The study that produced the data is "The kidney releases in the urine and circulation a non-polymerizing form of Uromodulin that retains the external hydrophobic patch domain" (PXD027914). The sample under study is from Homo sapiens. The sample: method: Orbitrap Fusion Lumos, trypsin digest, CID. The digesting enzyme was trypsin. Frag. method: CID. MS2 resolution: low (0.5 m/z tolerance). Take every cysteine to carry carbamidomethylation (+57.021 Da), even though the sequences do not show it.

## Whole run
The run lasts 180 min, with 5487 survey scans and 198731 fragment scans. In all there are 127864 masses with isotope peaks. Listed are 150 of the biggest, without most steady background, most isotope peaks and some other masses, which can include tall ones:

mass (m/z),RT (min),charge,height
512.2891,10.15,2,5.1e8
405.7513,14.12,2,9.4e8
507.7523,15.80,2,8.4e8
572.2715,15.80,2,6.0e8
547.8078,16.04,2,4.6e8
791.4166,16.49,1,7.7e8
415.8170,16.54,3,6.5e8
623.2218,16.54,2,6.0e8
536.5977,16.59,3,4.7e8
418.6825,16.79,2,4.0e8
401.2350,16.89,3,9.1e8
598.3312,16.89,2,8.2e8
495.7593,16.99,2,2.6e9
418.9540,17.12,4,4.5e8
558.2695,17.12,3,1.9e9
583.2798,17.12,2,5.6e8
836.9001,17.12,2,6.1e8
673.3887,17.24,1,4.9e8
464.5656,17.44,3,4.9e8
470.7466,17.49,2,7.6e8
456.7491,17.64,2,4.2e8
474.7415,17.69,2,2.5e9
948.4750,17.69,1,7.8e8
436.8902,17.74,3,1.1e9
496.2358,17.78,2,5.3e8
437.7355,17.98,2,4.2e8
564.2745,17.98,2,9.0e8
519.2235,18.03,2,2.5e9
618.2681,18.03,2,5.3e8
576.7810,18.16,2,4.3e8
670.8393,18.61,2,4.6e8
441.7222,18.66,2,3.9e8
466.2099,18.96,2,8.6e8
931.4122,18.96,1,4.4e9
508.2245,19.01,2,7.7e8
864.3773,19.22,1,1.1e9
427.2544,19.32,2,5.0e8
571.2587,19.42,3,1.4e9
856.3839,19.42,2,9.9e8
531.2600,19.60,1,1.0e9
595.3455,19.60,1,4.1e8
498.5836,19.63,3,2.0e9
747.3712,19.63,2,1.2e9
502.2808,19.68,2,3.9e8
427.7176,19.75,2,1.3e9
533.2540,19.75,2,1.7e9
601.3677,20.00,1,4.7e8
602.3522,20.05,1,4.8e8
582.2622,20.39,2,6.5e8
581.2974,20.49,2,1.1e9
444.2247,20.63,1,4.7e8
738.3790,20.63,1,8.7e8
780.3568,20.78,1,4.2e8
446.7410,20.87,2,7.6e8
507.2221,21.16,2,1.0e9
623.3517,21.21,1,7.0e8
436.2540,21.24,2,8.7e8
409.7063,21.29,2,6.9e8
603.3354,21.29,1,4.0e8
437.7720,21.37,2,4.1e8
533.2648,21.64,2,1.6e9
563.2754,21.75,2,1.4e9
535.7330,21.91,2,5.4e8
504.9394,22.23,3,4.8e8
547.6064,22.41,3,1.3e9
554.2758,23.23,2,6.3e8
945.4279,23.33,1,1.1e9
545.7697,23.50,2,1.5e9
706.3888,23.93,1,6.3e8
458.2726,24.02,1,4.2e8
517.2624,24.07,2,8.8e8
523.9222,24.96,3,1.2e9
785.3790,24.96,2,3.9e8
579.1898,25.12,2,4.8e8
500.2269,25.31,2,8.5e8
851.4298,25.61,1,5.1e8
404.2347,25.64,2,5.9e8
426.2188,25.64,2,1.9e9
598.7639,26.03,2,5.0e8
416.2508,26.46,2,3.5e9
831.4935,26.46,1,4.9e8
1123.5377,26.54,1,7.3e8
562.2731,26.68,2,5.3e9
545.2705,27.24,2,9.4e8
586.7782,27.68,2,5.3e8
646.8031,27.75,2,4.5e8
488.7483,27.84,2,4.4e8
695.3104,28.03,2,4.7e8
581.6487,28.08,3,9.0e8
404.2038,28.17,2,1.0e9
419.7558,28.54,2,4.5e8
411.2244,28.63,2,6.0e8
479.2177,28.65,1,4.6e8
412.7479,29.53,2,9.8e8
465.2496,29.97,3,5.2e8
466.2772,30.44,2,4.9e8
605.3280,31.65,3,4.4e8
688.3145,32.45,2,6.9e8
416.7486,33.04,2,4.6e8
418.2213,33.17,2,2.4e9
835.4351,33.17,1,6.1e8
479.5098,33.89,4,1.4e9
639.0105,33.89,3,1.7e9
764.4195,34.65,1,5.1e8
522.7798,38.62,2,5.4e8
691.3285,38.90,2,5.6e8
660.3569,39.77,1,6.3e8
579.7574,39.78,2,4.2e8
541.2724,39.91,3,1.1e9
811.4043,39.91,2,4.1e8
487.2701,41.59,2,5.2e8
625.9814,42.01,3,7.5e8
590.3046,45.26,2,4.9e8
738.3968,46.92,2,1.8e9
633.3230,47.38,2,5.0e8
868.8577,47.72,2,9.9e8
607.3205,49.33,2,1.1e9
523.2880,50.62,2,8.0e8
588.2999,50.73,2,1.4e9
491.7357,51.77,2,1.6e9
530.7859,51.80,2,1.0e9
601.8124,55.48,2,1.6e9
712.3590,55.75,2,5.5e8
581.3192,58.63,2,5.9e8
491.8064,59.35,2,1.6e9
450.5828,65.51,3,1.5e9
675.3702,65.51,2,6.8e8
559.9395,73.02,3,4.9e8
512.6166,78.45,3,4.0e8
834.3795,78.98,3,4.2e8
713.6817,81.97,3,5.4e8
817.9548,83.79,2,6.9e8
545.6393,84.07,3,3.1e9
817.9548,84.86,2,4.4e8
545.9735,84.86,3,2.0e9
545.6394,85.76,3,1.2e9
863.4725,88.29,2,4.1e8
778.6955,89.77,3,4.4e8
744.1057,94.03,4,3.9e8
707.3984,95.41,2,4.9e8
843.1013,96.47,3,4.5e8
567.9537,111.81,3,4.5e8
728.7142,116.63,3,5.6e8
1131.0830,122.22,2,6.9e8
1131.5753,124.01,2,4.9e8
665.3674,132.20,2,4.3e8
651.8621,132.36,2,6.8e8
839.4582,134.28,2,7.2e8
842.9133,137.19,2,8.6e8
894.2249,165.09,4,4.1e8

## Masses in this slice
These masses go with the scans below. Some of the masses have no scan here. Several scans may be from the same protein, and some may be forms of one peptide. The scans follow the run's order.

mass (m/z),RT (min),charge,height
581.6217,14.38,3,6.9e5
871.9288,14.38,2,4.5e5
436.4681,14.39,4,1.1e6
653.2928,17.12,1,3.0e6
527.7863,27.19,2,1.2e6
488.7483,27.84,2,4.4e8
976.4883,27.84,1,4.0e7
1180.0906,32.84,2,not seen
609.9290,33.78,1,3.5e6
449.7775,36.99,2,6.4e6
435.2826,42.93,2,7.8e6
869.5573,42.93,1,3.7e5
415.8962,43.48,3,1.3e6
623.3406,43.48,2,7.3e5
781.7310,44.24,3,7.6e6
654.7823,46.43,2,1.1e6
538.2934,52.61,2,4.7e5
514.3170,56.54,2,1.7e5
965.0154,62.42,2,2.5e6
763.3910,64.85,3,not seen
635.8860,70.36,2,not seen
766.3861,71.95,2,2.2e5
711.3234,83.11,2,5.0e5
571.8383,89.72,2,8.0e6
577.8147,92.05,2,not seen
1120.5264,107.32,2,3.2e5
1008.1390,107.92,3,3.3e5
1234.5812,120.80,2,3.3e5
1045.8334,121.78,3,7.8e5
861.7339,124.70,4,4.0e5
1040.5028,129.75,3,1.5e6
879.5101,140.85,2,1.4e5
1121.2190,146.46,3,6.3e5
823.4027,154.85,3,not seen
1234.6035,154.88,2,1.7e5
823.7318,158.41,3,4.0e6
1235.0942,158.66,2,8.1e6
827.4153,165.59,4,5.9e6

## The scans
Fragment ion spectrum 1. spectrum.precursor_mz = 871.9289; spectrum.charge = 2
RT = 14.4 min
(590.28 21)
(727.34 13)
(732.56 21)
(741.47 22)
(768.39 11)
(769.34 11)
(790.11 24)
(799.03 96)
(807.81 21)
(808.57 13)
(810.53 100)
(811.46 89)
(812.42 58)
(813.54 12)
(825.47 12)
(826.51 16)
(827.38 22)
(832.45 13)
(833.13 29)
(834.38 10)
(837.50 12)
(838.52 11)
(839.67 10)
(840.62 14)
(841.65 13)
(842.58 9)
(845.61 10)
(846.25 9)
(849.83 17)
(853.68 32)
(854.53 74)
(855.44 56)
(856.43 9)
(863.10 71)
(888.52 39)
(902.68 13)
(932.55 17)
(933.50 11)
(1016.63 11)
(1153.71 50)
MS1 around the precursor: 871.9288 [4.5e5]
Top candidate: TCNVDHKPSNTKVDK
Confidence: 90%
Source protein: Immunoglobulin heavy constant gamma 2 (IGHG2, P01859) (or a close relative)
Peaks accounted for:
| m/z | ion |
|---|---|
| 590.28 | b5 |
| 727.34 | b6 |
| 741.47 | y13 2+ or b13 2+ |
| 799.03 | b14 2+ |
| 837.50 | b7-H2O |
| 863.10 | p-H2O 2+ |
| 888.52 | y8 |
| 1016.63 | y9 |
| 1153.71 | y10 |

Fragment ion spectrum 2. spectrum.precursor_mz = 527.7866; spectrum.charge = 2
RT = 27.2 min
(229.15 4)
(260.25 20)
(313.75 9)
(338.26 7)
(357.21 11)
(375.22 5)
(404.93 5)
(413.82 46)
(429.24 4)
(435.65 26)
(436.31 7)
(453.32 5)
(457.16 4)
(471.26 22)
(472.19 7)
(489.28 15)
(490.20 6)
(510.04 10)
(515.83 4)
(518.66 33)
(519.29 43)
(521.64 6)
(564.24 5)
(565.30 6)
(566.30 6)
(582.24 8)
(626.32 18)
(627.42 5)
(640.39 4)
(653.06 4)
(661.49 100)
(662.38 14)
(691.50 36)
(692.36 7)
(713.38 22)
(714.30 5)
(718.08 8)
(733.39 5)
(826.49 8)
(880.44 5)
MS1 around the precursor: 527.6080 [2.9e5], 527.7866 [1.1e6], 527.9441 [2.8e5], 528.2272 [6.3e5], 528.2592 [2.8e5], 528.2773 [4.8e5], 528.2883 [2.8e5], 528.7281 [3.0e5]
Top candidate: LDLSHNSLR
Confidence: 99%
Source protein: Monocyte differentiation antigen CD14 (CD14, P08571)
Peaks accounted for:
| m/z | ion |
|---|---|
| 229.15 | b2 |
| 313.75 | y5 2+ |
| 357.21 | y3-H2O or y6 2+ |
| 375.22 | y3 |
| 413.82 | y7 2+ |
| 429.24 | b4 |
| 471.26 | y4-H2O or y8 2+ |
| 489.28 | y4 |
| 490.20 | y4 M+1 |
| 518.66 | p-H2O 2+ |
| 566.30 | b5 |
| 626.32 | y5 |
| 627.42 | y5 M+1 |
| 713.38 | y6 |
| 714.30 | y6 M+1 |
| 826.49 | y7 |
| 880.44 | b8 |

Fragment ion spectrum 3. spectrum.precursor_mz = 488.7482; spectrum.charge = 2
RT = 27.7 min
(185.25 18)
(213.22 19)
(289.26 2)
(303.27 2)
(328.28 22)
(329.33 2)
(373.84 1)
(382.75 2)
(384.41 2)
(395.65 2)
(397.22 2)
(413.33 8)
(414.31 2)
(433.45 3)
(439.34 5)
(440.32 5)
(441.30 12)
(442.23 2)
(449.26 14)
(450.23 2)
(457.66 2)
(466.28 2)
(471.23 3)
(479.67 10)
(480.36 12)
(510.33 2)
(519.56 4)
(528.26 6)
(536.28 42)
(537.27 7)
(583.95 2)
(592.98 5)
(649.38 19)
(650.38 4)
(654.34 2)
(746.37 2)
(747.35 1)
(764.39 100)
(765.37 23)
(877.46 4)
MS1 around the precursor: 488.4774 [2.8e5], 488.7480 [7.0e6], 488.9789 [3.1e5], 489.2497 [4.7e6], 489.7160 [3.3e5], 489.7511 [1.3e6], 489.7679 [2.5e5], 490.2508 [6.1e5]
Top candidate: VLDLSCNR
Confidence: 99%
Source protein: Monocyte differentiation antigen CD14 (CD14, P08571)
Peaks accounted for:
| m/z | ion |
|---|---|
| 185.25 | a2 |
| 213.22 | b2 |
| 289.26 | y2 |
| 328.28 | b3 |
| 413.33 | a4 |
| 439.34 | y7 2+ |
| 441.30 | b4 |
| 442.23 | b4 M+1 |
| 449.26 | y3 |
| 450.23 | y3 M+1 |
| 479.67 | p-H2O 2+ |
| 510.33 | b5-H2O |
| 528.26 | b5 |
| 536.28 | y4 |
| 537.27 | y4 M+1 |
| 649.38 | y5 |
| 650.38 | y5 M+1 |
| 746.37 | y6-H2O |
| 764.39 | y6 |
| 765.37 | y6 M+1 |
| 877.46 | y7 |

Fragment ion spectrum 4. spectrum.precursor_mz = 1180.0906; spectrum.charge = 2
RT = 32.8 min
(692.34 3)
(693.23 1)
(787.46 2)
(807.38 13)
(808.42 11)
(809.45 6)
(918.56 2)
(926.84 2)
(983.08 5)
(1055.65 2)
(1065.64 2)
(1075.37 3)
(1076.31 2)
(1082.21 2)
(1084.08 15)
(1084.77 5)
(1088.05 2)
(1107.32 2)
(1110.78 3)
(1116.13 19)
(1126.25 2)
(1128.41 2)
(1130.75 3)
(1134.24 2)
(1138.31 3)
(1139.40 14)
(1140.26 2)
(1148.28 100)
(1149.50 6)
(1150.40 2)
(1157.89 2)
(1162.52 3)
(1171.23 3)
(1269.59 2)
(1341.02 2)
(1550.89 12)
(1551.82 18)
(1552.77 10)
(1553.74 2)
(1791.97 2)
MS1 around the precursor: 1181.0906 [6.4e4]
Top candidate: GQPREPQVYTLPPSREEM[+15.9949]TK
Confidence: 90%
Source protein: Immunoglobulin heavy constant gamma 2 (IGHG2, P01859) (or a close relative)
Peaks accounted for:
| m/z | ion |
|---|---|
| 983.08 | b17 2+ |
| 1055.65 | b9 |
| 1107.32 | b19 2+ |
| 1139.40 | b10-NH3 |
| 1140.26 | b10-NH3 M+1 |
| 1171.23 | p-H2O 2+ |
| 1269.59 | b11 |
| 1550.89 | b14 |

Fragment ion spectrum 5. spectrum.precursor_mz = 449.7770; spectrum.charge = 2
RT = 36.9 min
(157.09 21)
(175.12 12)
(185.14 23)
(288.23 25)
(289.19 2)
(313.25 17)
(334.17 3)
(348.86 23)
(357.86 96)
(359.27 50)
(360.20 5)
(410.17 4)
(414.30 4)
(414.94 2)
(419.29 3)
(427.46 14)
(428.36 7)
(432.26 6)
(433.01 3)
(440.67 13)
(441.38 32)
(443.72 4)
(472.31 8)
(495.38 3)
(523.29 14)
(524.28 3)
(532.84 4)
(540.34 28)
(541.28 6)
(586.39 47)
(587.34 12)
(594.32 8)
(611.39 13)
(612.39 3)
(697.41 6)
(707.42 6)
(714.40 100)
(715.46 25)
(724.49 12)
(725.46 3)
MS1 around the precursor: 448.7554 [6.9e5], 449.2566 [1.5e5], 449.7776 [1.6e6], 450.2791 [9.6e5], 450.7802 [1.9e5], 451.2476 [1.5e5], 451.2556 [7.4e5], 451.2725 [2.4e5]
Top candidate: AIQNLALR
Confidence: 99%
Source protein: Monocyte differentiation antigen CD14 (CD14, P08571)
Peaks accounted for:
| m/z | ion |
|---|---|
| 157.09 | y1-H2O or a2 |
| 175.12 | y1 |
| 185.14 | b2 |
| 288.23 | y2 |
| 313.25 | b3 |
| 357.86 | y6 2+ |
| 359.27 | y3 |
| 360.20 | y3 M+1 |
| 410.17 | b4-NH3 |
| 414.30 | y7 2+ |
| 440.67 | p-H2O 2+ |
| 472.31 | y4 |
| 523.29 | b5-NH3 |
| 524.28 | b5-NH3 M+1 |
| 540.34 | b5 |
| 541.28 | b5 M+1 |
| 586.39 | y5 |
| 587.34 | y5 M+1 |
| 594.32 | b6-NH3 |
| 611.39 | b6 |
| 612.39 | b6 M+1 |
| 697.41 | y6-NH3 |
| 707.42 | b7-NH3 |
| 714.40 | y6 |
| 715.46 | y6 M+1 |
| 724.49 | b7 |
| 725.46 | b7 M+1 |

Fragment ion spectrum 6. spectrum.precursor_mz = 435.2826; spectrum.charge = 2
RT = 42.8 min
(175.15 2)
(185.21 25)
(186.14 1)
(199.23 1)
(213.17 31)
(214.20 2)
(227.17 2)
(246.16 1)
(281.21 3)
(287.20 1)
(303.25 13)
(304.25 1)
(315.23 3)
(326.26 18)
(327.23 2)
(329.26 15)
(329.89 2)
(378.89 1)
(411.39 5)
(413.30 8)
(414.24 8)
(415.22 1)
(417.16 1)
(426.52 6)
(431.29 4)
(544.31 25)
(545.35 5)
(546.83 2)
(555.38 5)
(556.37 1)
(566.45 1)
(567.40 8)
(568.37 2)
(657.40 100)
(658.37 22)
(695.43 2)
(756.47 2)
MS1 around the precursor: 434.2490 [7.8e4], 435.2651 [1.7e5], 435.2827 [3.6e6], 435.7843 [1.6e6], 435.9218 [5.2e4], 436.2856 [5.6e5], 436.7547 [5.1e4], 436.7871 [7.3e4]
Top candidate: LVLLQGAR
Confidence: 99%
Source protein: Monocyte differentiation antigen CD14 (CD14, P08571)
Peaks accounted for:
| m/z | ion |
|---|---|
| 175.15 | y1 |
| 185.21 | a2 |
| 213.17 | b2 |
| 303.25 | y3 |
| 326.26 | b3 |
| 329.26 | y6 2+ |
| 411.39 | a4 |
| 413.30 | y4-H2O |
| 414.24 | y4-NH3 |
| 415.22 | y4-NH3 M+1 |
| 426.52 | p-H2O 2+ |
| 431.29 | y4 |
| 544.31 | y5 |
| 545.35 | y5 M+1 |
| 567.40 | b5 |
| 568.37 | b5 M+1 |
| 657.40 | y6 |
| 658.37 | y6 M+1 |

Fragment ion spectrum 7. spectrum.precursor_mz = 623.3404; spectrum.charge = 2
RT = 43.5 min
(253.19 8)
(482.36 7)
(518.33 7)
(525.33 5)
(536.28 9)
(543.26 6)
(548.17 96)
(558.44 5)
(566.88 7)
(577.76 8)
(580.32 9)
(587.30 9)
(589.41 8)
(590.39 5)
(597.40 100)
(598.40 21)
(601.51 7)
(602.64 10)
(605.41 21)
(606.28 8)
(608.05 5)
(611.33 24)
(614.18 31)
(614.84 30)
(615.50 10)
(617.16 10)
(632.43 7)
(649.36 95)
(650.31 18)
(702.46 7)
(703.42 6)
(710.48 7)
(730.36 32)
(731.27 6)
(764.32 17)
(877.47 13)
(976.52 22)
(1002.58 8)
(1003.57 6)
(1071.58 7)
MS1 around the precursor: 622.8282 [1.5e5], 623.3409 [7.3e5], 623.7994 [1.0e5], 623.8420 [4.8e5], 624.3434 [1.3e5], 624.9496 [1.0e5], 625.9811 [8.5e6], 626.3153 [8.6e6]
Relative to scan 3, the neutral mass is about 269.18 Da heavier. Shared peaks include scan 3's y4, y5, y6 and y7. Shifted by that mass: scan 3's b2 to 482.36 (b4 here), b3 to 597.40 (b5 here), b4 to 710.48 (b6 here).
Top candidate: LRVLDLSCNR
Confidence: 99%
Source protein: Monocyte differentiation antigen CD14 (CD14, P08571)
Peaks accounted for:
| m/z | ion |
|---|---|
| 253.19 | b2-NH3 |
| 482.36 | b4 |
| 518.33 | y4-H2O |
| 536.28 | y4 |
| 566.88 | y9 2+ |
| 580.32 | b5-NH3 |
| 597.40 | b5 |
| 598.40 | b5 M+1 |
| 614.18 | p-H2O 2+ |
| 632.43 | y5-NH3 |
| 649.36 | y5 |
| 650.31 | y5 M+1 |
| 710.48 | b6 |
| 764.32 | y6 |
| 877.47 | y7 |
| 976.52 | y8 |
| 1071.58 | b9 |

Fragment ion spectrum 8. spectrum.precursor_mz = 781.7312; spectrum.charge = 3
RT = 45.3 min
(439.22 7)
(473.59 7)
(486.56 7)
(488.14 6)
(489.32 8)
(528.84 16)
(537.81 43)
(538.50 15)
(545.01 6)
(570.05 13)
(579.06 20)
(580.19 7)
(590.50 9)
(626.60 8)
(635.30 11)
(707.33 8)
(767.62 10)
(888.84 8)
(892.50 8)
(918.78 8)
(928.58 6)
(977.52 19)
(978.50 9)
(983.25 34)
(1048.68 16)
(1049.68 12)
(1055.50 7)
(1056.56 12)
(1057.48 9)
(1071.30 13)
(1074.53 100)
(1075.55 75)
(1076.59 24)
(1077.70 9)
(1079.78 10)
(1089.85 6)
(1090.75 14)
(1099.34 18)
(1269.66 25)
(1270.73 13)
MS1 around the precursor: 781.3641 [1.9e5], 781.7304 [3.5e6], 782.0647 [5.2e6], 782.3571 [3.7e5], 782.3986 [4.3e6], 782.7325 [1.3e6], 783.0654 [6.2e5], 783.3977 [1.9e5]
Against scan 4, this peptide measures about 15.99 Da lighter. Shared peaks include that scan's b9, b11 and b17 2+. Shifted by that mass, divided by the ion's charge: scan 4's b19 2+ to 1099.34.
Top candidate: GQPREPQVYTLPPSREEMTK
Confidence: 99%
Source protein: Immunoglobulin heavy constant gamma 2 (IGHG2, P01859) (or a close relative)
Peaks accounted for:
| m/z | ion |
|---|---|
| 439.22 | b4 |
| 489.32 | y8 2+ |
| 537.81 | y9 2+ |
| 570.05 | b10-H2O 2+ or b15 3+ |
| 579.06 | b10 2+ |
| 635.30 | b11 2+ |
| 888.84 | y15 2+ |
| 892.50 | b8 |
| 918.78 | b16 2+ |
| 977.52 | y8 |
| 978.50 | y8 M+1 |
| 983.25 | b17 2+ |
| 1048.68 | b18 2+ |
| 1055.50 | b9 |
| 1056.56 | y9-H2O |
| 1057.48 | y9-H2O M+1 |
| 1074.53 | y9 |
| 1075.55 | y9 M+1 |
| 1079.78 | y18 2+ |
| 1099.34 | b19 2+ |
| 1269.66 | b11 |
| 1270.73 | b11 M+1 |

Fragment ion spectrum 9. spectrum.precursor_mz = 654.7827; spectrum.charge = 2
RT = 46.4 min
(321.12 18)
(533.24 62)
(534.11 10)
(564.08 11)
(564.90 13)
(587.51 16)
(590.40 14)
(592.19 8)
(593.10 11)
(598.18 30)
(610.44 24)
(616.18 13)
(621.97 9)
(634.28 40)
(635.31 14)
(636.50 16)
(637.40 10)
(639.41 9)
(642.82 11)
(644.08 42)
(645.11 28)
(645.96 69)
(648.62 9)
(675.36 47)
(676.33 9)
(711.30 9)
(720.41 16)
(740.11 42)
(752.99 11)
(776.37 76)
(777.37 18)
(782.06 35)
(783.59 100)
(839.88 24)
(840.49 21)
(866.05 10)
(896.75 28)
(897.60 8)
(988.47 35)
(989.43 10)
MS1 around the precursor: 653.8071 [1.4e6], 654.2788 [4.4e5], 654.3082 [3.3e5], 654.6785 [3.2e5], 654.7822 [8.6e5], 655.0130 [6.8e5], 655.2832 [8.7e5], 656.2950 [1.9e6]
Top candidate: NTGMETPTGVCAA
Confidence: 70%
Source protein: Monocyte differentiation antigen CD14 (CD14, P08571), if the peptide is right
Peaks accounted for:
| m/z | ion |
|---|---|
| 321.12 | y3 |
| 533.24 | b5 |
| 534.11 | b5 M+1 |
| 616.18 | b6-H2O |
| 634.28 | b6 |
| 635.31 | b6 M+1 |
| 645.96 | p-H2O 2+ |
| 675.36 | y7 |
| 676.33 | y7 M+1 |
| 776.37 | y8 |
| 777.37 | y8 M+1 |
| 988.47 | b10 |
| 989.43 | b10 M+1 |

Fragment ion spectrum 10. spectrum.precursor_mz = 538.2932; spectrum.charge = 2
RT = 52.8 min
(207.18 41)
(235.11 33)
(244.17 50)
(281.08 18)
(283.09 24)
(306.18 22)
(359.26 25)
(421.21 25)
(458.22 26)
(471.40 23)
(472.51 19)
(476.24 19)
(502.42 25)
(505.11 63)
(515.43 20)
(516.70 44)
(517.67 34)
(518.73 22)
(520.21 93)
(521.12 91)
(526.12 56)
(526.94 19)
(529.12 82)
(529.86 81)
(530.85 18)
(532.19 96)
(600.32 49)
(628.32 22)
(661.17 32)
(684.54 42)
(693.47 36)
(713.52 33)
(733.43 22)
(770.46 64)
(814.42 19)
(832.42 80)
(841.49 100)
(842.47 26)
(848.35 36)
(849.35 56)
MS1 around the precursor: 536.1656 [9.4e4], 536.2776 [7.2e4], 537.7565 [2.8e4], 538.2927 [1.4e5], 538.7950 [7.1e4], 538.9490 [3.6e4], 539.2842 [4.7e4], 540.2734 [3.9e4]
Top candidate: SFAGLEQVPK
Confidence: 99%
Source protein: Monocyte differentiation antigen CD14 (CD14, P08571)
Peaks accounted for:
| m/z | ion |
|---|---|
| 207.18 | a2 |
| 235.11 | b2 |
| 244.17 | y2 |
| 306.18 | b3 |
| 421.21 | y8 2+ |
| 458.22 | b5-H2O |
| 471.40 | y4 |
| 476.24 | b5 |
| 529.12 | p-H2O 2+ |
| 600.32 | y5 |
| 713.52 | y6 |
| 733.43 | b7 |
| 770.46 | y7 |
| 814.42 | b8-H2O |
| 832.42 | b8 |
| 841.49 | y8 |
| 842.47 | y8 M+1 |

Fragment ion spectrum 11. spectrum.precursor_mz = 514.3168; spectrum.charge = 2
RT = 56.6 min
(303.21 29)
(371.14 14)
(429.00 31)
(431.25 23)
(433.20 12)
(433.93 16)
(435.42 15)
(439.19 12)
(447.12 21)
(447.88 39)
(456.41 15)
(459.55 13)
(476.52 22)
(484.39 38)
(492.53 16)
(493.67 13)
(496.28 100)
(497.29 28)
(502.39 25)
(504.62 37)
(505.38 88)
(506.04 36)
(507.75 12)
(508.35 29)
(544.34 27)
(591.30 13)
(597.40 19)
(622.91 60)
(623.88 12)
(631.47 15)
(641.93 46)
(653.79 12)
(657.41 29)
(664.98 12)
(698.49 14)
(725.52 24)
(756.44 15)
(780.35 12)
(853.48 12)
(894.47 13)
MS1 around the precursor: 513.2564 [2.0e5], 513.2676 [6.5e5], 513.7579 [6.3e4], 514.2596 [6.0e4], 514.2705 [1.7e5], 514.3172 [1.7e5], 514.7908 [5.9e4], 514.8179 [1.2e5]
Compared with scan 6, the neutral mass is about 158.07 Da heavier. Shared peaks include that scan's y3, y4, y5 and y6. Shifted by that mass: that scan's b2 to 371.14 (b4 here), b3 to 484.39 (b5 here), b5 to 725.52 (b7 here).
Top candidate: GTLVLLQGAR
Confidence: 99%
Source protein: Monocyte differentiation antigen CD14 (CD14, P08571)
Peaks accounted for:
| m/z | ion |
|---|---|
| 303.21 | y3 |
| 371.14 | b4 |
| 431.25 | y4 |
| 435.42 | y8 2+ |
| 484.39 | b5 |
| 505.38 | p-H2O 2+ |
| 544.34 | y5 |
| 597.40 | b6 |
| 657.41 | y6 |
| 725.52 | b7 |
| 756.44 | y7 |
| 853.48 | b9 |

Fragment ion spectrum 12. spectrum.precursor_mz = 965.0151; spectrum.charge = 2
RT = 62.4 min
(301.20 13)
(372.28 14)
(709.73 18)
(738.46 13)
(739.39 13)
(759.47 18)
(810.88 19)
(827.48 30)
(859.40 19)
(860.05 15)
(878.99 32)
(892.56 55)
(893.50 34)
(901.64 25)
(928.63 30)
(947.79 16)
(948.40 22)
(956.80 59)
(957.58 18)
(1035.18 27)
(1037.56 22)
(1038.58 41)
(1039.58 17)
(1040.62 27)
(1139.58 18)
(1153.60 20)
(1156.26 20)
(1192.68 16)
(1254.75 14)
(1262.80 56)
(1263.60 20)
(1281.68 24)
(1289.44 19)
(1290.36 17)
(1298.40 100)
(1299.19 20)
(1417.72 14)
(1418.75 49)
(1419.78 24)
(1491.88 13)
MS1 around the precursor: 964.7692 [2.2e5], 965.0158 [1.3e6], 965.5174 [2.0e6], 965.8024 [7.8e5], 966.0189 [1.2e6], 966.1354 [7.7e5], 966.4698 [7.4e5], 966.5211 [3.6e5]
Top candidate: VLTVVHQDWLNGKEYK
Confidence: 65%
Source protein: Immunoglobulin heavy constant gamma 2 (IGHG2, P01859), if the peptide is right
Peaks accounted for:
| m/z | ion |
|---|---|
| 709.73 | y11 2+ |
| 738.46 | y6 |
| 759.47 | b7-H2O |
| 859.40 | y14 2+ |
| 892.56 | b8 |
| 893.50 | b8 M+1 |
| 1037.56 | y8 |
| 1417.72 | y11 |

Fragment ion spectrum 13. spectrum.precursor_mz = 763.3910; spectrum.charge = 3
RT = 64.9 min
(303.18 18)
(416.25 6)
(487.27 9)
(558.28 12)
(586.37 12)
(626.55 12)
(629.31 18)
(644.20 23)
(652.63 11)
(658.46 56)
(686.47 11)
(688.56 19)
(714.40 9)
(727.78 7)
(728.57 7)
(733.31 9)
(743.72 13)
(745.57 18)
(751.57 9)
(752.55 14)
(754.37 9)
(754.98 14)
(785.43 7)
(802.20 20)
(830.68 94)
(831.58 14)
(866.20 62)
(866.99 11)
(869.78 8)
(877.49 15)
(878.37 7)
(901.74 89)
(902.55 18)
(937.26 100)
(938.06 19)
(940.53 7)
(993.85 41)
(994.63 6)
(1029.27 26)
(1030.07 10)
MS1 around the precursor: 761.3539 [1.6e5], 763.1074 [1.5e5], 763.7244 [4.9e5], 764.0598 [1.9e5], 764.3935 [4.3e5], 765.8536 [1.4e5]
Top candidate: CAALAAAGVQPHSLDLSHNSLR
Confidence: 90%
Source protein: Monocyte differentiation antigen CD14 (CD14, P08571)
Peaks accounted for:
| m/z | ion |
|---|---|
| 303.18 | b3 |
| 416.25 | b4 |
| 487.27 | b5 |
| 558.28 | b6 |
| 626.55 | y5 |
| 629.31 | b7 |
| 686.47 | b8 |
| 688.56 | y12 2+ |
| 752.55 | y13 2+ |
| 785.43 | b9 |
| 802.20 | y14 2+ |
| 830.68 | y15 2+ |
| 866.20 | y16 2+ |
| 901.74 | y17 2+ |
| 937.26 | y18 2+ |
| 993.85 | y19 2+ |
| 1029.27 | y20 2+ |

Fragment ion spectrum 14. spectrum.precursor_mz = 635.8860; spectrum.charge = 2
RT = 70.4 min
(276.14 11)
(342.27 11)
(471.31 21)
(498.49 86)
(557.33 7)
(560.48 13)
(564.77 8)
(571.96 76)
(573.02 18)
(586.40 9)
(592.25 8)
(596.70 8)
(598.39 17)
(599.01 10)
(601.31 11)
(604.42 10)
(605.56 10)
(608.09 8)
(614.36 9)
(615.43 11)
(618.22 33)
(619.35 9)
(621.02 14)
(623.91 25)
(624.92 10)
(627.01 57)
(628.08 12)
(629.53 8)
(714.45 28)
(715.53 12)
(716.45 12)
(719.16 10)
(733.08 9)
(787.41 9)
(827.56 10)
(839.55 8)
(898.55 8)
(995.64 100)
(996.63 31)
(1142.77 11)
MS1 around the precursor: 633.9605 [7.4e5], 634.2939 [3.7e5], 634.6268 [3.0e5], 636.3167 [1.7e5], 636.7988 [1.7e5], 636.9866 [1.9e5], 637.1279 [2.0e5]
Compared with scan 5, the neutral mass is about 372.22 Da heavier. Recurring here: that scan's y5 and y6. Moved by the same mass: that scan's b2 to 557.33 (b5 here).
Top candidate: KFPAIQNLALR
Confidence: 99%
Source protein: Monocyte differentiation antigen CD14 (CD14, P08571)
Peaks accounted for:
| m/z | ion |
|---|---|
| 276.14 | b2 |
| 342.27 | y3-NH3 |
| 498.49 | y9 2+ |
| 557.33 | b5 |
| 571.96 | y10 2+ |
| 586.40 | y5 |
| 627.01 | p-H2O 2+ |
| 714.45 | y6 |
| 715.53 | y6 M+1 |
| 827.56 | y7 |
| 898.55 | y8 |
| 995.64 | y9 |
| 996.63 | y9 M+1 |
| 1142.77 | y10 |

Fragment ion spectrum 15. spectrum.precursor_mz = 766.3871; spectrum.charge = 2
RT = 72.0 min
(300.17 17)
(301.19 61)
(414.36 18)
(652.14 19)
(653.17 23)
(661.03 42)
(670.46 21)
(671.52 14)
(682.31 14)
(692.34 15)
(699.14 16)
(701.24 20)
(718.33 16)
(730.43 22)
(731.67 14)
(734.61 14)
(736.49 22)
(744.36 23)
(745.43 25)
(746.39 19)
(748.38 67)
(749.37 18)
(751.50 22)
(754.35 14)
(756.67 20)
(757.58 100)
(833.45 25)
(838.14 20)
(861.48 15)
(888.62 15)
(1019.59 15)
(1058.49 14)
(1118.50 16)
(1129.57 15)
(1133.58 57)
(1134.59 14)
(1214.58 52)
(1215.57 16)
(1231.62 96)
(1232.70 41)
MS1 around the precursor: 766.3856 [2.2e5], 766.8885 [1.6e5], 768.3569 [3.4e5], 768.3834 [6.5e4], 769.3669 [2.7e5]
Top candidate: NNAVNWYQQLPGK
Confidence: 99%
Source protein: Immunoglobulin lambda variable 1-36 (IGLV1-36, A0A0B4J1U3)
Peaks accounted for:
| m/z | ion |
|---|---|
| 300.17 | b3 |
| 301.19 | y3 |
| 414.36 | y4 |
| 670.46 | y6 |
| 682.31 | b6-NH3 |
| 757.58 | p-H2O 2+ |
| 833.45 | y7 |
| 1019.59 | y8 |
| 1118.50 | b9 |
| 1133.58 | y9 |
| 1134.59 | y9 M+1 |
| 1214.58 | b10-NH3 |
| 1215.57 | b10-NH3 M+1 |
| 1231.62 | b10 |
| 1232.70 | y10 |

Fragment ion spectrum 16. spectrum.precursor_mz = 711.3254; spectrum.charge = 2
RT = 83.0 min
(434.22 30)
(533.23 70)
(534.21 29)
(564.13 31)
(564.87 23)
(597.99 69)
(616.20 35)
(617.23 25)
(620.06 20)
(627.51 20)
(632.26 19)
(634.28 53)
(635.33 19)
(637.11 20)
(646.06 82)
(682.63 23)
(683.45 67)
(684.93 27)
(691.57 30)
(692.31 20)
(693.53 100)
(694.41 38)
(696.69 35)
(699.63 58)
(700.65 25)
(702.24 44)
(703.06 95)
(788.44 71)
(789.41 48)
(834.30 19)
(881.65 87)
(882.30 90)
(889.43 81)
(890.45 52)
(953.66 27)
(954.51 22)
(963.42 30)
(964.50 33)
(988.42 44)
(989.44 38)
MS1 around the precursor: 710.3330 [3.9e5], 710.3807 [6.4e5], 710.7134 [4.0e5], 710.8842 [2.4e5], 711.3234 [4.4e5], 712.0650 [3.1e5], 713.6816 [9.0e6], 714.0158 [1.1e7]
Top candidate: NTGMETPTGVCAAL
Confidence: 80%
Source protein: Monocyte differentiation antigen CD14 (CD14, P08571), if the peptide is right
Peaks accounted for:
| m/z | ion |
|---|---|
| 434.22 | y4 |
| 533.23 | b5 or y5 |
| 634.28 | b6 |
| 635.33 | b6 M+1 |
| 691.57 | y7 |
| 702.24 | p-H2O 2+ |
| 788.44 | y8 |
| 889.43 | y9 |
| 890.45 | y9 M+1 |
| 988.42 | b10 |

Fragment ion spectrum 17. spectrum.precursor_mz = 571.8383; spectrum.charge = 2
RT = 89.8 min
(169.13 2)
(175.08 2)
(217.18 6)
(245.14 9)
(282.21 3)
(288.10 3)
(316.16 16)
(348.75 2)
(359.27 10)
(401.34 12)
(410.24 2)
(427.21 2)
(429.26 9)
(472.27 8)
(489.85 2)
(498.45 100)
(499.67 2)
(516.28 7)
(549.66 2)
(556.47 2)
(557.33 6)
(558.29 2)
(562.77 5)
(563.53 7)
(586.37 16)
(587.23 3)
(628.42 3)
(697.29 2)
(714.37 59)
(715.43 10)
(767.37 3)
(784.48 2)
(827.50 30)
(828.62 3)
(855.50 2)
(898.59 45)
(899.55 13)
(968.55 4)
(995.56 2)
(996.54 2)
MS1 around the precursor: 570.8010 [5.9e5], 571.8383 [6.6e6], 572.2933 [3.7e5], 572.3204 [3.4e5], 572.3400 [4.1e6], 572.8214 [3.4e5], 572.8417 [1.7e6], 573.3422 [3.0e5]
Compared with scan 14, the neutral mass is about 128.10 Da lighter. Recurring here: that scan's y5, y6, y7, y8, y9 and y9 2+. Shifted by that mass: that scan's b5 to 429.26 (b4 here).
Top candidate: FPAIQNLALR
Confidence: 99%
Source protein: Monocyte differentiation antigen CD14 (CD14, P08571)
Peaks accounted for:
| m/z | ion |
|---|---|
| 175.08 | y1 |
| 217.18 | a2 |
| 245.14 | b2 |
| 316.16 | b3 |
| 359.27 | y3 |
| 401.34 | a4 |
| 429.26 | b4 |
| 472.27 | y4 |
| 498.45 | y9 2+ |
| 557.33 | b5 |
| 558.29 | b5 M+1 |
| 562.77 | p-H2O 2+ |
| 586.37 | y5 |
| 587.23 | y5 M+1 |
| 714.37 | y6 |
| 715.43 | y6 M+1 |
| 767.37 | b7-NH3 |
| 784.48 | b7 |
| 827.50 | y7 |
| 828.62 | y7 M+1 |
| 855.50 | b8 |
| 898.59 | y8 |
| 899.55 | y8 M+1 |
| 968.55 | b9 |
| 995.56 | y9 |
| 996.54 | y9 M+1 |

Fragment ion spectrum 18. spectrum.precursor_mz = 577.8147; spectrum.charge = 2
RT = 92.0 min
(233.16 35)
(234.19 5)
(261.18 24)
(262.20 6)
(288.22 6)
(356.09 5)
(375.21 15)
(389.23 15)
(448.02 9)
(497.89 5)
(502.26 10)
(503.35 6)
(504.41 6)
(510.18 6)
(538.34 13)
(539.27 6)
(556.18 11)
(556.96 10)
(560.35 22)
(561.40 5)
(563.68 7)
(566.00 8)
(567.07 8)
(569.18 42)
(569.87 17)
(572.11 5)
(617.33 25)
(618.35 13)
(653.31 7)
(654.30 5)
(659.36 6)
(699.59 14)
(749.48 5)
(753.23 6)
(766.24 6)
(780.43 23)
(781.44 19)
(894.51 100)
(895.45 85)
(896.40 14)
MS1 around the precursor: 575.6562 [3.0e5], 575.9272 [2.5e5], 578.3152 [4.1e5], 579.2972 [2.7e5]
Top candidate: FLNYDLTLR
Confidence: 99%
Source protein: Mucin-13 (MUC13, Q9H3R2)
Peaks accounted for:
| m/z | ion |
|---|---|
| 233.16 | a2 |
| 261.18 | b2 |
| 288.22 | y2 |
| 375.21 | b3 |
| 389.23 | y3 |
| 448.02 | y7 2+ |
| 502.26 | y4 |
| 538.34 | b4 |
| 539.27 | b4 M+1 |
| 569.18 | p-H2O 2+ |
| 617.33 | y5 |
| 618.35 | y5 M+1 |
| 653.31 | b5 |
| 749.48 | b6-NH3 |
| 766.24 | b6 |
| 780.43 | y6 |
| 894.51 | y7 |

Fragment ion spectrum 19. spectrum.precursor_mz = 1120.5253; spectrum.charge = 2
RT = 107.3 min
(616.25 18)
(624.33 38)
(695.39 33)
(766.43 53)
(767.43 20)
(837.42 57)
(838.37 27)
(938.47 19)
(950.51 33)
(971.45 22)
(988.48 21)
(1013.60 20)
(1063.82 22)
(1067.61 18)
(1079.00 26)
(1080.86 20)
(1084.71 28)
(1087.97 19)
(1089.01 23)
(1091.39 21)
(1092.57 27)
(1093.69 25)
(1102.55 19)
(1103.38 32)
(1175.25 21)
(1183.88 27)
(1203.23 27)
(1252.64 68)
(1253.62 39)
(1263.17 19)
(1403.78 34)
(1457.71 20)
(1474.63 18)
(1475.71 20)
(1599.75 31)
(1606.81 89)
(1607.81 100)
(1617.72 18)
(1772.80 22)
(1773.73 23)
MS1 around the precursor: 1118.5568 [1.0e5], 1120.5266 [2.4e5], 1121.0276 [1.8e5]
Top candidate: NTGMETPTGVCAALAAAGVQPHS
Confidence: 99%
Source protein: Monocyte differentiation antigen CD14 (CD14, P08571)
Peaks accounted for:
| m/z | ion |
|---|---|
| 616.25 | b6-H2O |
| 624.33 | y6 |
| 695.39 | y7 |
| 766.43 | y8 |
| 767.43 | y8 M+1 |
| 837.42 | y9 |
| 838.37 | y9 M+1 |
| 950.51 | y10 |
| 971.45 | b10-NH3 |
| 988.48 | b10 |
| 1063.82 | y22 2+ |
| 1092.57 | y12 |
| 1252.64 | y13 |
| 1253.62 | y13 M+1 |
| 1403.78 | b14 |
| 1457.71 | b15-NH3 |
| 1474.63 | b15 |
| 1475.71 | b15 M+1 |
| 1599.75 | b17-NH3 |
| 1606.81 | y17 |
| 1607.81 | y17 M+1 |
| 1772.80 | b19 |
| 1773.73 | b19 M+1 |

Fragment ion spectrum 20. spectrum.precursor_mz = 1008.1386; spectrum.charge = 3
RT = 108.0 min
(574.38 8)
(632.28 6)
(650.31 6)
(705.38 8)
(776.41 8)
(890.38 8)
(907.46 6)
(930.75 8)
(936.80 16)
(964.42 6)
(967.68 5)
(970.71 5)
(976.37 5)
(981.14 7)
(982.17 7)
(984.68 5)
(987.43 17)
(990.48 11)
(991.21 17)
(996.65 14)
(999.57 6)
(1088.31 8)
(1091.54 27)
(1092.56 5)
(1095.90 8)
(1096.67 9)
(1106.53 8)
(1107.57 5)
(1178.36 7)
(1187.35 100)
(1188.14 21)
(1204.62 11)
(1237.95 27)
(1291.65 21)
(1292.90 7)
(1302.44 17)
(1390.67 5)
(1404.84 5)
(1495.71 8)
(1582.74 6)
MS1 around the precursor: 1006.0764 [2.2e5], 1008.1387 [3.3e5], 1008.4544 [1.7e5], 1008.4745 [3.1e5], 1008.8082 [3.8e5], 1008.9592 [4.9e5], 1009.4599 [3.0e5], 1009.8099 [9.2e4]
Top candidate: NTGM[+15.9949]ETPTGVCAALAAAGVQPHSLDLSHNS
Confidence: 60%
Source protein: Monocyte differentiation antigen CD14 (CD14, P08571), if the peptide is right
Peaks accounted for:
| m/z | ion |
|---|---|
| 632.28 | b6-H2O |
| 650.31 | b6 |
| 936.80 | y28 3+ |
| 976.37 | a10 |
| 987.43 | b10-NH3 |
| 1088.31 | y22 2+ |
| 1106.53 | y10 |
| 1107.57 | y10 M+1 |
| 1187.35 | y24 2+ |
| 1237.95 | y25 2+ |
| 1302.44 | y26 2+ |
| 1390.67 | y13 |

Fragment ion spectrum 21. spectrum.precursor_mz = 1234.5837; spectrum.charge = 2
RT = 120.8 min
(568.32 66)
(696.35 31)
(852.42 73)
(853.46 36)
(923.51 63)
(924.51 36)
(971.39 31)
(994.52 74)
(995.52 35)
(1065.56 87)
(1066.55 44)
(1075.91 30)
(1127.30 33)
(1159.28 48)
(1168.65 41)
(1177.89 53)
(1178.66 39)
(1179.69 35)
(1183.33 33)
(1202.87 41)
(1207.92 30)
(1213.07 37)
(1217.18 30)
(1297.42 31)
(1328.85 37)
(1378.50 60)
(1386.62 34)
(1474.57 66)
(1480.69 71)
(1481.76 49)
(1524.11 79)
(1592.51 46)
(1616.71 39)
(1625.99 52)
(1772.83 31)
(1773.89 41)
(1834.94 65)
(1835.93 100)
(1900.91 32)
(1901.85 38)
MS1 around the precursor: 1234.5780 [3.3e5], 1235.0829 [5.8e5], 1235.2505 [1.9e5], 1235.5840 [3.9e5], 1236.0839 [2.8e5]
Relative to scan 19, this peptide measures about 228.12 Da heavier. Recurring here: scan 19's b15 and b19. Shifted by that mass: scan 19's y6 to 852.42 (y8 here), y7 to 923.51 (y9 here), y8 to 994.52 (y10 here), y9 to 1065.56 (y11 here), y10 to 1178.66 (y12 here).
Top candidate: NTGMETPTGVCAALAAAGVQPHSLD
Confidence: 90%
Source protein: Monocyte differentiation antigen CD14 (CD14, P08571)
Peaks accounted for:
| m/z | ion |
|---|---|
| 568.32 | y5 |
| 696.35 | y6 |
| 852.42 | y8 |
| 853.46 | y8 M+1 |
| 923.51 | y9 |
| 924.51 | y9 M+1 |
| 994.52 | y10 |
| 995.52 | y10 M+1 |
| 1065.56 | y11 |
| 1066.55 | y11 M+1 |
| 1127.30 | y23 2+ |
| 1177.89 | y24 2+ |
| 1178.66 | y12 |
| 1179.69 | y12 M+1 |
| 1474.57 | b15 |
| 1480.69 | y15 |
| 1481.76 | y15 M+1 |
| 1616.71 | b17 |
| 1772.83 | b19 |
| 1773.89 | b19 M+1 |
| 1834.94 | y19 |
| 1900.91 | b20 |
| 1901.85 | b20 M+1 |

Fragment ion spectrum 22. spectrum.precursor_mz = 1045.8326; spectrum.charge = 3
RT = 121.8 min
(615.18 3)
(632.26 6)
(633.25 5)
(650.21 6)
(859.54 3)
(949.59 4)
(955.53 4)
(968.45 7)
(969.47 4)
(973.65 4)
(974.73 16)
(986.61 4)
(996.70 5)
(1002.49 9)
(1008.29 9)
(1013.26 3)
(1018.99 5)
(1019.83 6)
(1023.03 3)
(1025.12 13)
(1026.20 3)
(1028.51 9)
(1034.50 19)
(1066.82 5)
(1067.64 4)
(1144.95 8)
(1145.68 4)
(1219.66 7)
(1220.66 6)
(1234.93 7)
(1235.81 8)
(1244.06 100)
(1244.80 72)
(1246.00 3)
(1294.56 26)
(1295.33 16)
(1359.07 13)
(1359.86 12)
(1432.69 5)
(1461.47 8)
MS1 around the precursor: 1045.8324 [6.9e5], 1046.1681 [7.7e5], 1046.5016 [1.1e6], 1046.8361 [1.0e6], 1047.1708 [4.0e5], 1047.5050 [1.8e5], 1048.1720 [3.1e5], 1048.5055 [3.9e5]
Top candidate: NTGM[+15.9949]ETPTGVCAALAAAGVQPHSLDLSHNSL
Confidence: 90%
Source protein: Monocyte differentiation antigen CD14 (CD14, P08571)
Peaks accounted for:
| m/z | ion |
|---|---|
| 632.26 | b6-H2O |
| 650.21 | b6 |
| 1002.49 | b30 3+ or y30-NH3 3+ |
| 1066.82 | y21 2+ |
| 1144.95 | y23 2+ |
| 1219.66 | y11 |
| 1220.66 | y11 M+1 |
| 1244.06 | y25 2+ |
| 1294.56 | y26 2+ |
| 1359.07 | y27 2+ |

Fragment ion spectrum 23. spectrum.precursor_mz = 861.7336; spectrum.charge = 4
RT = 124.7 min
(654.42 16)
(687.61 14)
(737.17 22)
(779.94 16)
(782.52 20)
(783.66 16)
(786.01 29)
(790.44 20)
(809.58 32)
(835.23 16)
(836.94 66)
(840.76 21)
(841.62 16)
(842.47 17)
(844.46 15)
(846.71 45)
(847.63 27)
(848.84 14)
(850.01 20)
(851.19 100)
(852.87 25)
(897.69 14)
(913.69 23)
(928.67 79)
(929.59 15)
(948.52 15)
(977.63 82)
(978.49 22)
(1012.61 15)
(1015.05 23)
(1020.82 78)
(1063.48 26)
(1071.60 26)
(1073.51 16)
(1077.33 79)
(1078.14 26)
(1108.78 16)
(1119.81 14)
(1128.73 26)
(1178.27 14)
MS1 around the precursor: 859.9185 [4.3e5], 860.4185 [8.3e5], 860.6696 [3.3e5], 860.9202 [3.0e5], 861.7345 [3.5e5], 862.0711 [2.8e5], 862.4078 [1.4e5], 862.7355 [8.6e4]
Top candidate: unidentified

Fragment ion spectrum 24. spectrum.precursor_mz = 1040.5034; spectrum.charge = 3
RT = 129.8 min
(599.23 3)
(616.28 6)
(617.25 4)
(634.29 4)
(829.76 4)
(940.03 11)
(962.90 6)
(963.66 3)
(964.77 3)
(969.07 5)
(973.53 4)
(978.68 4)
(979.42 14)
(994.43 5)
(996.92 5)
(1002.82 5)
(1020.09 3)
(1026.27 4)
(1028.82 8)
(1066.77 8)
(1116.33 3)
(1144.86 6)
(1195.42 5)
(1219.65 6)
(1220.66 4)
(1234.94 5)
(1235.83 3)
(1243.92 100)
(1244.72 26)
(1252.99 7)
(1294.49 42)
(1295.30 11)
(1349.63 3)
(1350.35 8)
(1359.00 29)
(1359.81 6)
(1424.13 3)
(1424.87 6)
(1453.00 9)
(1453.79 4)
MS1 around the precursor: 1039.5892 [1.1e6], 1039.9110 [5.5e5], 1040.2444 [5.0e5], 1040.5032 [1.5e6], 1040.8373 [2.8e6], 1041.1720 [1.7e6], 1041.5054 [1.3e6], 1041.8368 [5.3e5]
Relative to scan 22, this peptide measures about 15.99 Da lighter. The peaks in common include that scan's y21 2+, y23 2+, y25 2+, y26 2+ and y27 2+. Shifted by that mass: scan 22's b6 to 634.29.
Top candidate: NTGMETPTGVCAALAAAGVQPHSLDLSHNSL
Confidence: 90%
Source protein: Monocyte differentiation antigen CD14 (CD14, P08571)
Peaks accounted for:
| m/z | ion |
|---|---|
| 616.28 | b6-H2O |
| 634.29 | b6 |
| 1066.77 | y21 2+ |
| 1116.33 | y22 2+ |
| 1144.86 | y23 2+ |
| 1195.42 | y24 2+ |
| 1243.92 | y25 2+ |
| 1294.49 | y26 2+ |
| 1359.00 | y27 2+ |
| 1424.13 | y28 2+ |
| 1453.00 | y29 2+ |

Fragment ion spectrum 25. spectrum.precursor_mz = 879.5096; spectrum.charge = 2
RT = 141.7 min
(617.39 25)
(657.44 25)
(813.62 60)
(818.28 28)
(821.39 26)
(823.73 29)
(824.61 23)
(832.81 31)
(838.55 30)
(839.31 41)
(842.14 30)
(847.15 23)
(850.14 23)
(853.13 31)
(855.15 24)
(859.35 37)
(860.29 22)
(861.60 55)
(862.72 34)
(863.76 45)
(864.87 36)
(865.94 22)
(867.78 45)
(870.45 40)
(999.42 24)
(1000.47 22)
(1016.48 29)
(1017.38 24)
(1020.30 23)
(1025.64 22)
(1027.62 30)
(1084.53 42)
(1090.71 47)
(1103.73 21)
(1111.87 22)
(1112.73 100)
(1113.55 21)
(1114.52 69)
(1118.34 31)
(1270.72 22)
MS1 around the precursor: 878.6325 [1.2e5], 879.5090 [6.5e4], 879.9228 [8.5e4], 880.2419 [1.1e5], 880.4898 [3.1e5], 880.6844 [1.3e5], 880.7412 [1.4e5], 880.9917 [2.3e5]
Top candidate: STLSVGVSGTLVLLQGAR
Confidence: 60%
Source protein: Monocyte differentiation antigen CD14 (CD14, P08571), if the peptide is right
Peaks accounted for:
| m/z | ion |
|---|---|
| 657.44 | y6 |
| 870.45 | p-H2O 2+ |
| 1027.62 | y10 |
| 1114.52 | y11 |
| 1270.72 | y13 |

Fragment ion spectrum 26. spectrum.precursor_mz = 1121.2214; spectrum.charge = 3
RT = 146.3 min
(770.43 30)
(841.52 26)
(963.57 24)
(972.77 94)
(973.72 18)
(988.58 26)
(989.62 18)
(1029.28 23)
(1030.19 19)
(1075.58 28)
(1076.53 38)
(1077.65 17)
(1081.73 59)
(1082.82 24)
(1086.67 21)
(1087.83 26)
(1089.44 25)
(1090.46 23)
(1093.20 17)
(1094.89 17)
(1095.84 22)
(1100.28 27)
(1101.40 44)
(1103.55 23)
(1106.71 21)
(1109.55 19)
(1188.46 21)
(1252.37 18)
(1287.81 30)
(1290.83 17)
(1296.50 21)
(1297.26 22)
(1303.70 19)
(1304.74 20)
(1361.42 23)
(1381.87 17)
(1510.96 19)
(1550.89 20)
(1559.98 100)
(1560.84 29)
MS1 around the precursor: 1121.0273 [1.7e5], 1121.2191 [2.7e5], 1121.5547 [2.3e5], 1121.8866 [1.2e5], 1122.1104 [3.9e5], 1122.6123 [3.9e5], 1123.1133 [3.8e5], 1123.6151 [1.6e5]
Top candidate: ATVNPSAPRCM[+15.9949]WSSALNSLNLSFAGLEQVPK
Confidence: 90%
Source protein: Monocyte differentiation antigen CD14 (CD14, P08571)
Peaks accounted for:
| m/z | ion |
|---|---|
| 770.43 | y7 |
| 841.52 | y8 |
| 988.58 | y9 |
| 989.62 | y9 M+1 |
| 1075.58 | y10 |
| 1087.83 | b20 2+ |
| 1287.81 | b24-H2O 2+ |
| 1296.50 | b24 2+ |
| 1303.70 | y23-H2O 2+ |
| 1361.42 | y24 2+ |
| 1381.87 | b26 2+ |
| 1550.89 | b29-H2O 2+ |
| 1559.98 | b29 2+ |

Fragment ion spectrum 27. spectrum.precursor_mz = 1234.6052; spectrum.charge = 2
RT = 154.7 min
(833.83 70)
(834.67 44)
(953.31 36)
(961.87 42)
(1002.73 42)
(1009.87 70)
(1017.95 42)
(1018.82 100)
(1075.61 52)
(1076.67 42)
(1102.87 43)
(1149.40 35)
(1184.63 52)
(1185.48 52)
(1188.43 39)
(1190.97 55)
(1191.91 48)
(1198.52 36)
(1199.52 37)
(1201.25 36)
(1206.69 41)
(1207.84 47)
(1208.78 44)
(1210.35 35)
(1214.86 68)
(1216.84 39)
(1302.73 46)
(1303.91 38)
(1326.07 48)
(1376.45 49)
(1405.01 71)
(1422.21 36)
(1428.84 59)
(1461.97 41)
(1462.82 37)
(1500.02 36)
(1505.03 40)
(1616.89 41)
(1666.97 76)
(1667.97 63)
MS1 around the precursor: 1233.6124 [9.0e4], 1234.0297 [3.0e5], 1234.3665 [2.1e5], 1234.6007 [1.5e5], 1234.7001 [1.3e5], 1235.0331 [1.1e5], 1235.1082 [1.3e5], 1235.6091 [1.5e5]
Top candidate: CM[+15.9949]WSSALNSLNLSFAGLEQVPK
Confidence: 60%
Source protein: Monocyte differentiation antigen CD14 (CD14, P08571), if the peptide is right
Peaks accounted for:
| m/z | ion |
|---|---|
| 1075.61 | y10 |
| 1076.67 | y10 M+1 |
| 1188.43 | y11 |
| 1302.73 | y12 |
| 1303.91 | y12 M+1 |
| 1616.89 | y15 |

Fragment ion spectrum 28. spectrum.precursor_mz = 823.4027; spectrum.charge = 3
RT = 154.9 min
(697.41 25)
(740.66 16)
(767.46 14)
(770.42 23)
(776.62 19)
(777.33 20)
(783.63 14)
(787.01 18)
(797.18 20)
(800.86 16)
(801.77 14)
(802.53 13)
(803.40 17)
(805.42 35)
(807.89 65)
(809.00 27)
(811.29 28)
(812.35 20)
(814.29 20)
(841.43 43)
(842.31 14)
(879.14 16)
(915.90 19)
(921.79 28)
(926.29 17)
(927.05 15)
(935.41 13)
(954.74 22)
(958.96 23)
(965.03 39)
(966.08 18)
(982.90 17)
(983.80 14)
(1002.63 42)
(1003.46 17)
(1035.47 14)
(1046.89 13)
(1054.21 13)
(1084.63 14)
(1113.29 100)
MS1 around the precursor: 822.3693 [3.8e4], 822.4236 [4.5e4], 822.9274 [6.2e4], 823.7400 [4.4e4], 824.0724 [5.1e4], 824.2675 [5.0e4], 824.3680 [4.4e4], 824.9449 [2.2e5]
Compared with scan 26, this peptide measures about 893.46 Da lighter. Shared peaks include scan 26's y7 and y8. Moved by the same mass, divided by the ion's charge: that scan's b29 2+ to 1113.29 (b20 2+ here).
Top candidate: CM[+15.9949]WSSALNSLNLSFAGLEQVPK
Confidence: 60%
Source protein: Monocyte differentiation antigen CD14 (CD14, P08571), if the peptide is right
Peaks accounted for:
| m/z | ion |
|---|---|
| 697.41 | b12 2+ |
| 770.42 | y7 |
| 805.42 | b14-H2O 2+ |
| 814.29 | b14 2+ |
| 841.43 | y8 |
| 842.31 | y8 M+1 |
| 1113.29 | b20 2+ |

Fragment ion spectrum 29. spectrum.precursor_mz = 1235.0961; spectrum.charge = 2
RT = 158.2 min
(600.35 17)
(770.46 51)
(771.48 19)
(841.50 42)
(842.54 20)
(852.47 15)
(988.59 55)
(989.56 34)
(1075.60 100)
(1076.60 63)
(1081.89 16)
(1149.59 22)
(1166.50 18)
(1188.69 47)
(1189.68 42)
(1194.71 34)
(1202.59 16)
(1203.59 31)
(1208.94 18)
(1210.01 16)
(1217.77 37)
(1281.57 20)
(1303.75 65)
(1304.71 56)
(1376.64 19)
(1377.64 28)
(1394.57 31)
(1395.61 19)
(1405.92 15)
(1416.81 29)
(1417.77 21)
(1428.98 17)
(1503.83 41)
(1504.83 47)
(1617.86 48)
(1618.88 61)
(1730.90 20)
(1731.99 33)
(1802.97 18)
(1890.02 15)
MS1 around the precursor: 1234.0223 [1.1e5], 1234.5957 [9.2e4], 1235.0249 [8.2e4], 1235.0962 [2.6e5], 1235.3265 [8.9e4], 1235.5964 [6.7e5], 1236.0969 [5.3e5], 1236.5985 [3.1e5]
Against scan 26, this peptide measures about 892.46 Da lighter. Shared peaks include scan 26's y7, y8, y9 and y10.
Top candidate: CM[+15.9949]WSSALNSLN[+0.9840]LSFAGLEQVPK
Confidence: 98%
Source protein: Monocyte differentiation antigen CD14 (CD14, P08571)
Peaks accounted for:
| m/z | ion |
|---|---|
| 600.35 | y5 |
| 770.46 | y7 |
| 771.48 | y7 M+1 |
| 841.50 | y8 |
| 842.54 | y8 M+1 |
| 852.47 | b7 |
| 988.59 | y9 |
| 989.56 | y9 M+1 |
| 1075.60 | y10 |
| 1076.60 | y10 M+1 |
| 1081.89 | y20 2+ |
| 1149.59 | b10-NH3 |
| 1166.50 | b10 |
| 1188.69 | y11 |
| 1189.68 | y11 M+1 |
| 1281.57 | b11 |
| 1303.75 | y12 |
| 1304.71 | y12 M+1 |
| 1376.64 | b12-H2O |
| 1377.64 | b12-NH3 |
| 1394.57 | b12 |
| 1395.61 | b12 M+1 |
| 1416.81 | y13 |
| 1417.77 | y13 M+1 |
| 1503.83 | y14 |
| 1504.83 | y14 M+1 |
| 1617.86 | y15 |
| 1730.90 | y16 |

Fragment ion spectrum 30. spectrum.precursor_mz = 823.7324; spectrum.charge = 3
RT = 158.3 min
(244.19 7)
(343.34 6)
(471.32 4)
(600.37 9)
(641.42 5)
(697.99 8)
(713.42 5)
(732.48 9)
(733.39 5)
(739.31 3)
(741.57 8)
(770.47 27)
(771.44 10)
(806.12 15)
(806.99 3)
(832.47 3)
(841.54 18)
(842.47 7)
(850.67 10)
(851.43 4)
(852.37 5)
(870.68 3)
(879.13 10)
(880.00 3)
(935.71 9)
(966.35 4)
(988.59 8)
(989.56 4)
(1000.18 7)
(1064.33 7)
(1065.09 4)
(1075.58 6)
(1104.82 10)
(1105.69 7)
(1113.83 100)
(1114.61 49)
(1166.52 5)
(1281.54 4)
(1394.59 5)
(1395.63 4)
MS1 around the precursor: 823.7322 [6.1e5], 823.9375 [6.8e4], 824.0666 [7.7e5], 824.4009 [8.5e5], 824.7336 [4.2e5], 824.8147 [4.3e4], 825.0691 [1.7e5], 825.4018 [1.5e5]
Same neutral mass as scan 29, at another charge and at about the same time. Shared peaks include scan 29's b7, b10, b11, b12, y5, y7, y8 and y10.
Top candidate: CM[+15.9949]WSSALNSLN[+0.9840]LSFAGLEQVPK
Confidence: 90%
Source protein: Monocyte differentiation antigen CD14 (CD14, P08571)
Peaks accounted for:
| m/z | ion |
|---|---|
| 244.19 | y2 |
| 343.34 | y3 |
| 471.32 | y4 |
| 600.37 | y5 |
| 641.42 | b11 2+ |
| 697.99 | b12 2+ |
| 713.42 | y6 |
| 732.48 | b13-H2O 2+ |
| 739.31 | b6 |
| 741.57 | b13 2+ |
| 770.47 | y7 |
| 771.44 | y7 M+1 |
| 806.12 | b14-H2O 2+ |
| 841.54 | y8 |
| 842.47 | y8 M+1 |
| 850.67 | b15 2+ |
| 852.37 | b7 |
| 879.13 | b16 2+ |
| 935.71 | b17 2+ |
| 966.35 | b8 |
| 1000.18 | b18 2+ |
| 1075.58 | y10 |
| 1104.82 | b20-H2O 2+ |
| 1113.83 | b20 2+ |
| 1166.52 | b10 |
| 1281.54 | b11 |
| 1394.59 | b12 |
| 1395.63 | b12 M+1 |

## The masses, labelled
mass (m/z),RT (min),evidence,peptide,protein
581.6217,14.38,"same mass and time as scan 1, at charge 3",TCNVDHKPSNTKVDK,IGHG2 (or a close relative)
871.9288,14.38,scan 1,TCNVDHKPSNTKVDK,IGHG2 (or a close relative)
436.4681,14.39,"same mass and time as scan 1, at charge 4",TCNVDHKPSNTKVDK,IGHG2 (or a close relative)
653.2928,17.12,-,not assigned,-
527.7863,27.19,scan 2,LDLSHNSLR,CD14
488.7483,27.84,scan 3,VLDLSCNR,CD14
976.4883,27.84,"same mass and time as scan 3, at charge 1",VLDLSCNR,CD14
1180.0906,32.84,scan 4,GQPREPQVYTLPPSREEM[+15.9949]TK,IGHG2 (or a close relative)
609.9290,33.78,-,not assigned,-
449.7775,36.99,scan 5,AIQNLALR,CD14
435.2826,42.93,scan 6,LVLLQGAR,CD14
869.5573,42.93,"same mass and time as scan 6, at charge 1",LVLLQGAR,CD14
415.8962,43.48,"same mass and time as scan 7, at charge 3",LRVLDLSCNR,CD14
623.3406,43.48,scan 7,LRVLDLSCNR,CD14
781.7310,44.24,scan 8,GQPREPQVYTLPPSREEMTK,IGHG2 (or a close relative)
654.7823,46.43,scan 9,NTGMETPTGVCAA (uncertain),"CD14, if the peptide is right"
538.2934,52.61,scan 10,SFAGLEQVPK,CD14
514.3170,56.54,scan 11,GTLVLLQGAR,CD14
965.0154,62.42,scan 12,VLTVVHQDWLNGKEYK (uncertain),"IGHG2, if the peptide is right"
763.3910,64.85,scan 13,CAALAAAGVQPHSLDLSHNSLR,CD14
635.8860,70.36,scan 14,KFPAIQNLALR,CD14
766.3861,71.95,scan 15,NNAVNWYQQLPGK,IGLV1-36
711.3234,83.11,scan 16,NTGMETPTGVCAAL (uncertain),"CD14, if the peptide is right"
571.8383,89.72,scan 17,FPAIQNLALR,CD14
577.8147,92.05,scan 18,FLNYDLTLR,MUC13
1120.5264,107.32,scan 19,NTGMETPTGVCAALAAAGVQPHS,CD14
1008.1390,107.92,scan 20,NTGM[+15.9949]ETPTGVCAALAAAGVQPHSLDLSHNS (uncertain),"CD14, if the peptide is right"
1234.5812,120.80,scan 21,NTGMETPTGVCAALAAAGVQPHSLD,CD14
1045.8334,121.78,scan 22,NTGM[+15.9949]ETPTGVCAALAAAGVQPHSLDLSHNSL,CD14
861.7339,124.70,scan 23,not assigned,-
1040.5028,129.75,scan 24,NTGMETPTGVCAALAAAGVQPHSLDLSHNSL,CD14
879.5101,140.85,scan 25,STLSVGVSGTLVLLQGAR (uncertain),"CD14, if the peptide is right"
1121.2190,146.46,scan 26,ATVNPSAPRCM[+15.9949]WSSALNSLNLSFAGLEQVPK,CD14
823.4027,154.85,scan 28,CM[+15.9949]WSSALNSLNLSFAGLEQVPK (uncertain),"CD14, if the peptide is right"
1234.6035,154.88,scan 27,CM[+15.9949]WSSALNSLNLSFAGLEQVPK (uncertain),"CD14, if the peptide is right"
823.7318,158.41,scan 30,CM[+15.9949]WSSALNSLN[+0.9840]LSFAGLEQVPK,CD14
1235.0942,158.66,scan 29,CM[+15.9949]WSSALNSLN[+0.9840]LSFAGLEQVPK,CD14
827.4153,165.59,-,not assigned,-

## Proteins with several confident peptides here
- Scans 1, 4 and 8: 2 peptides of Immunoglobulin heavy constant gamma 2 (IGHG2, P01859). These scans cover residues 82-96 and 220-239 of its 395 residues. Each could also come from a close relative. Scan 12 may belong here too.
- Scans 2, 3, 5, 6, 7, 10, 11, 13, 14, 17, 19, 21, 22, 24, 26, 29 and 30: 15 peptides of Monocyte differentiation antigen CD14 (CD14, P08571). These scans cover residues 220-293, 299-308 and 363-372 of its 375 residues. Scans 9, 16, 20, 25, 27 and 28 may belong here too.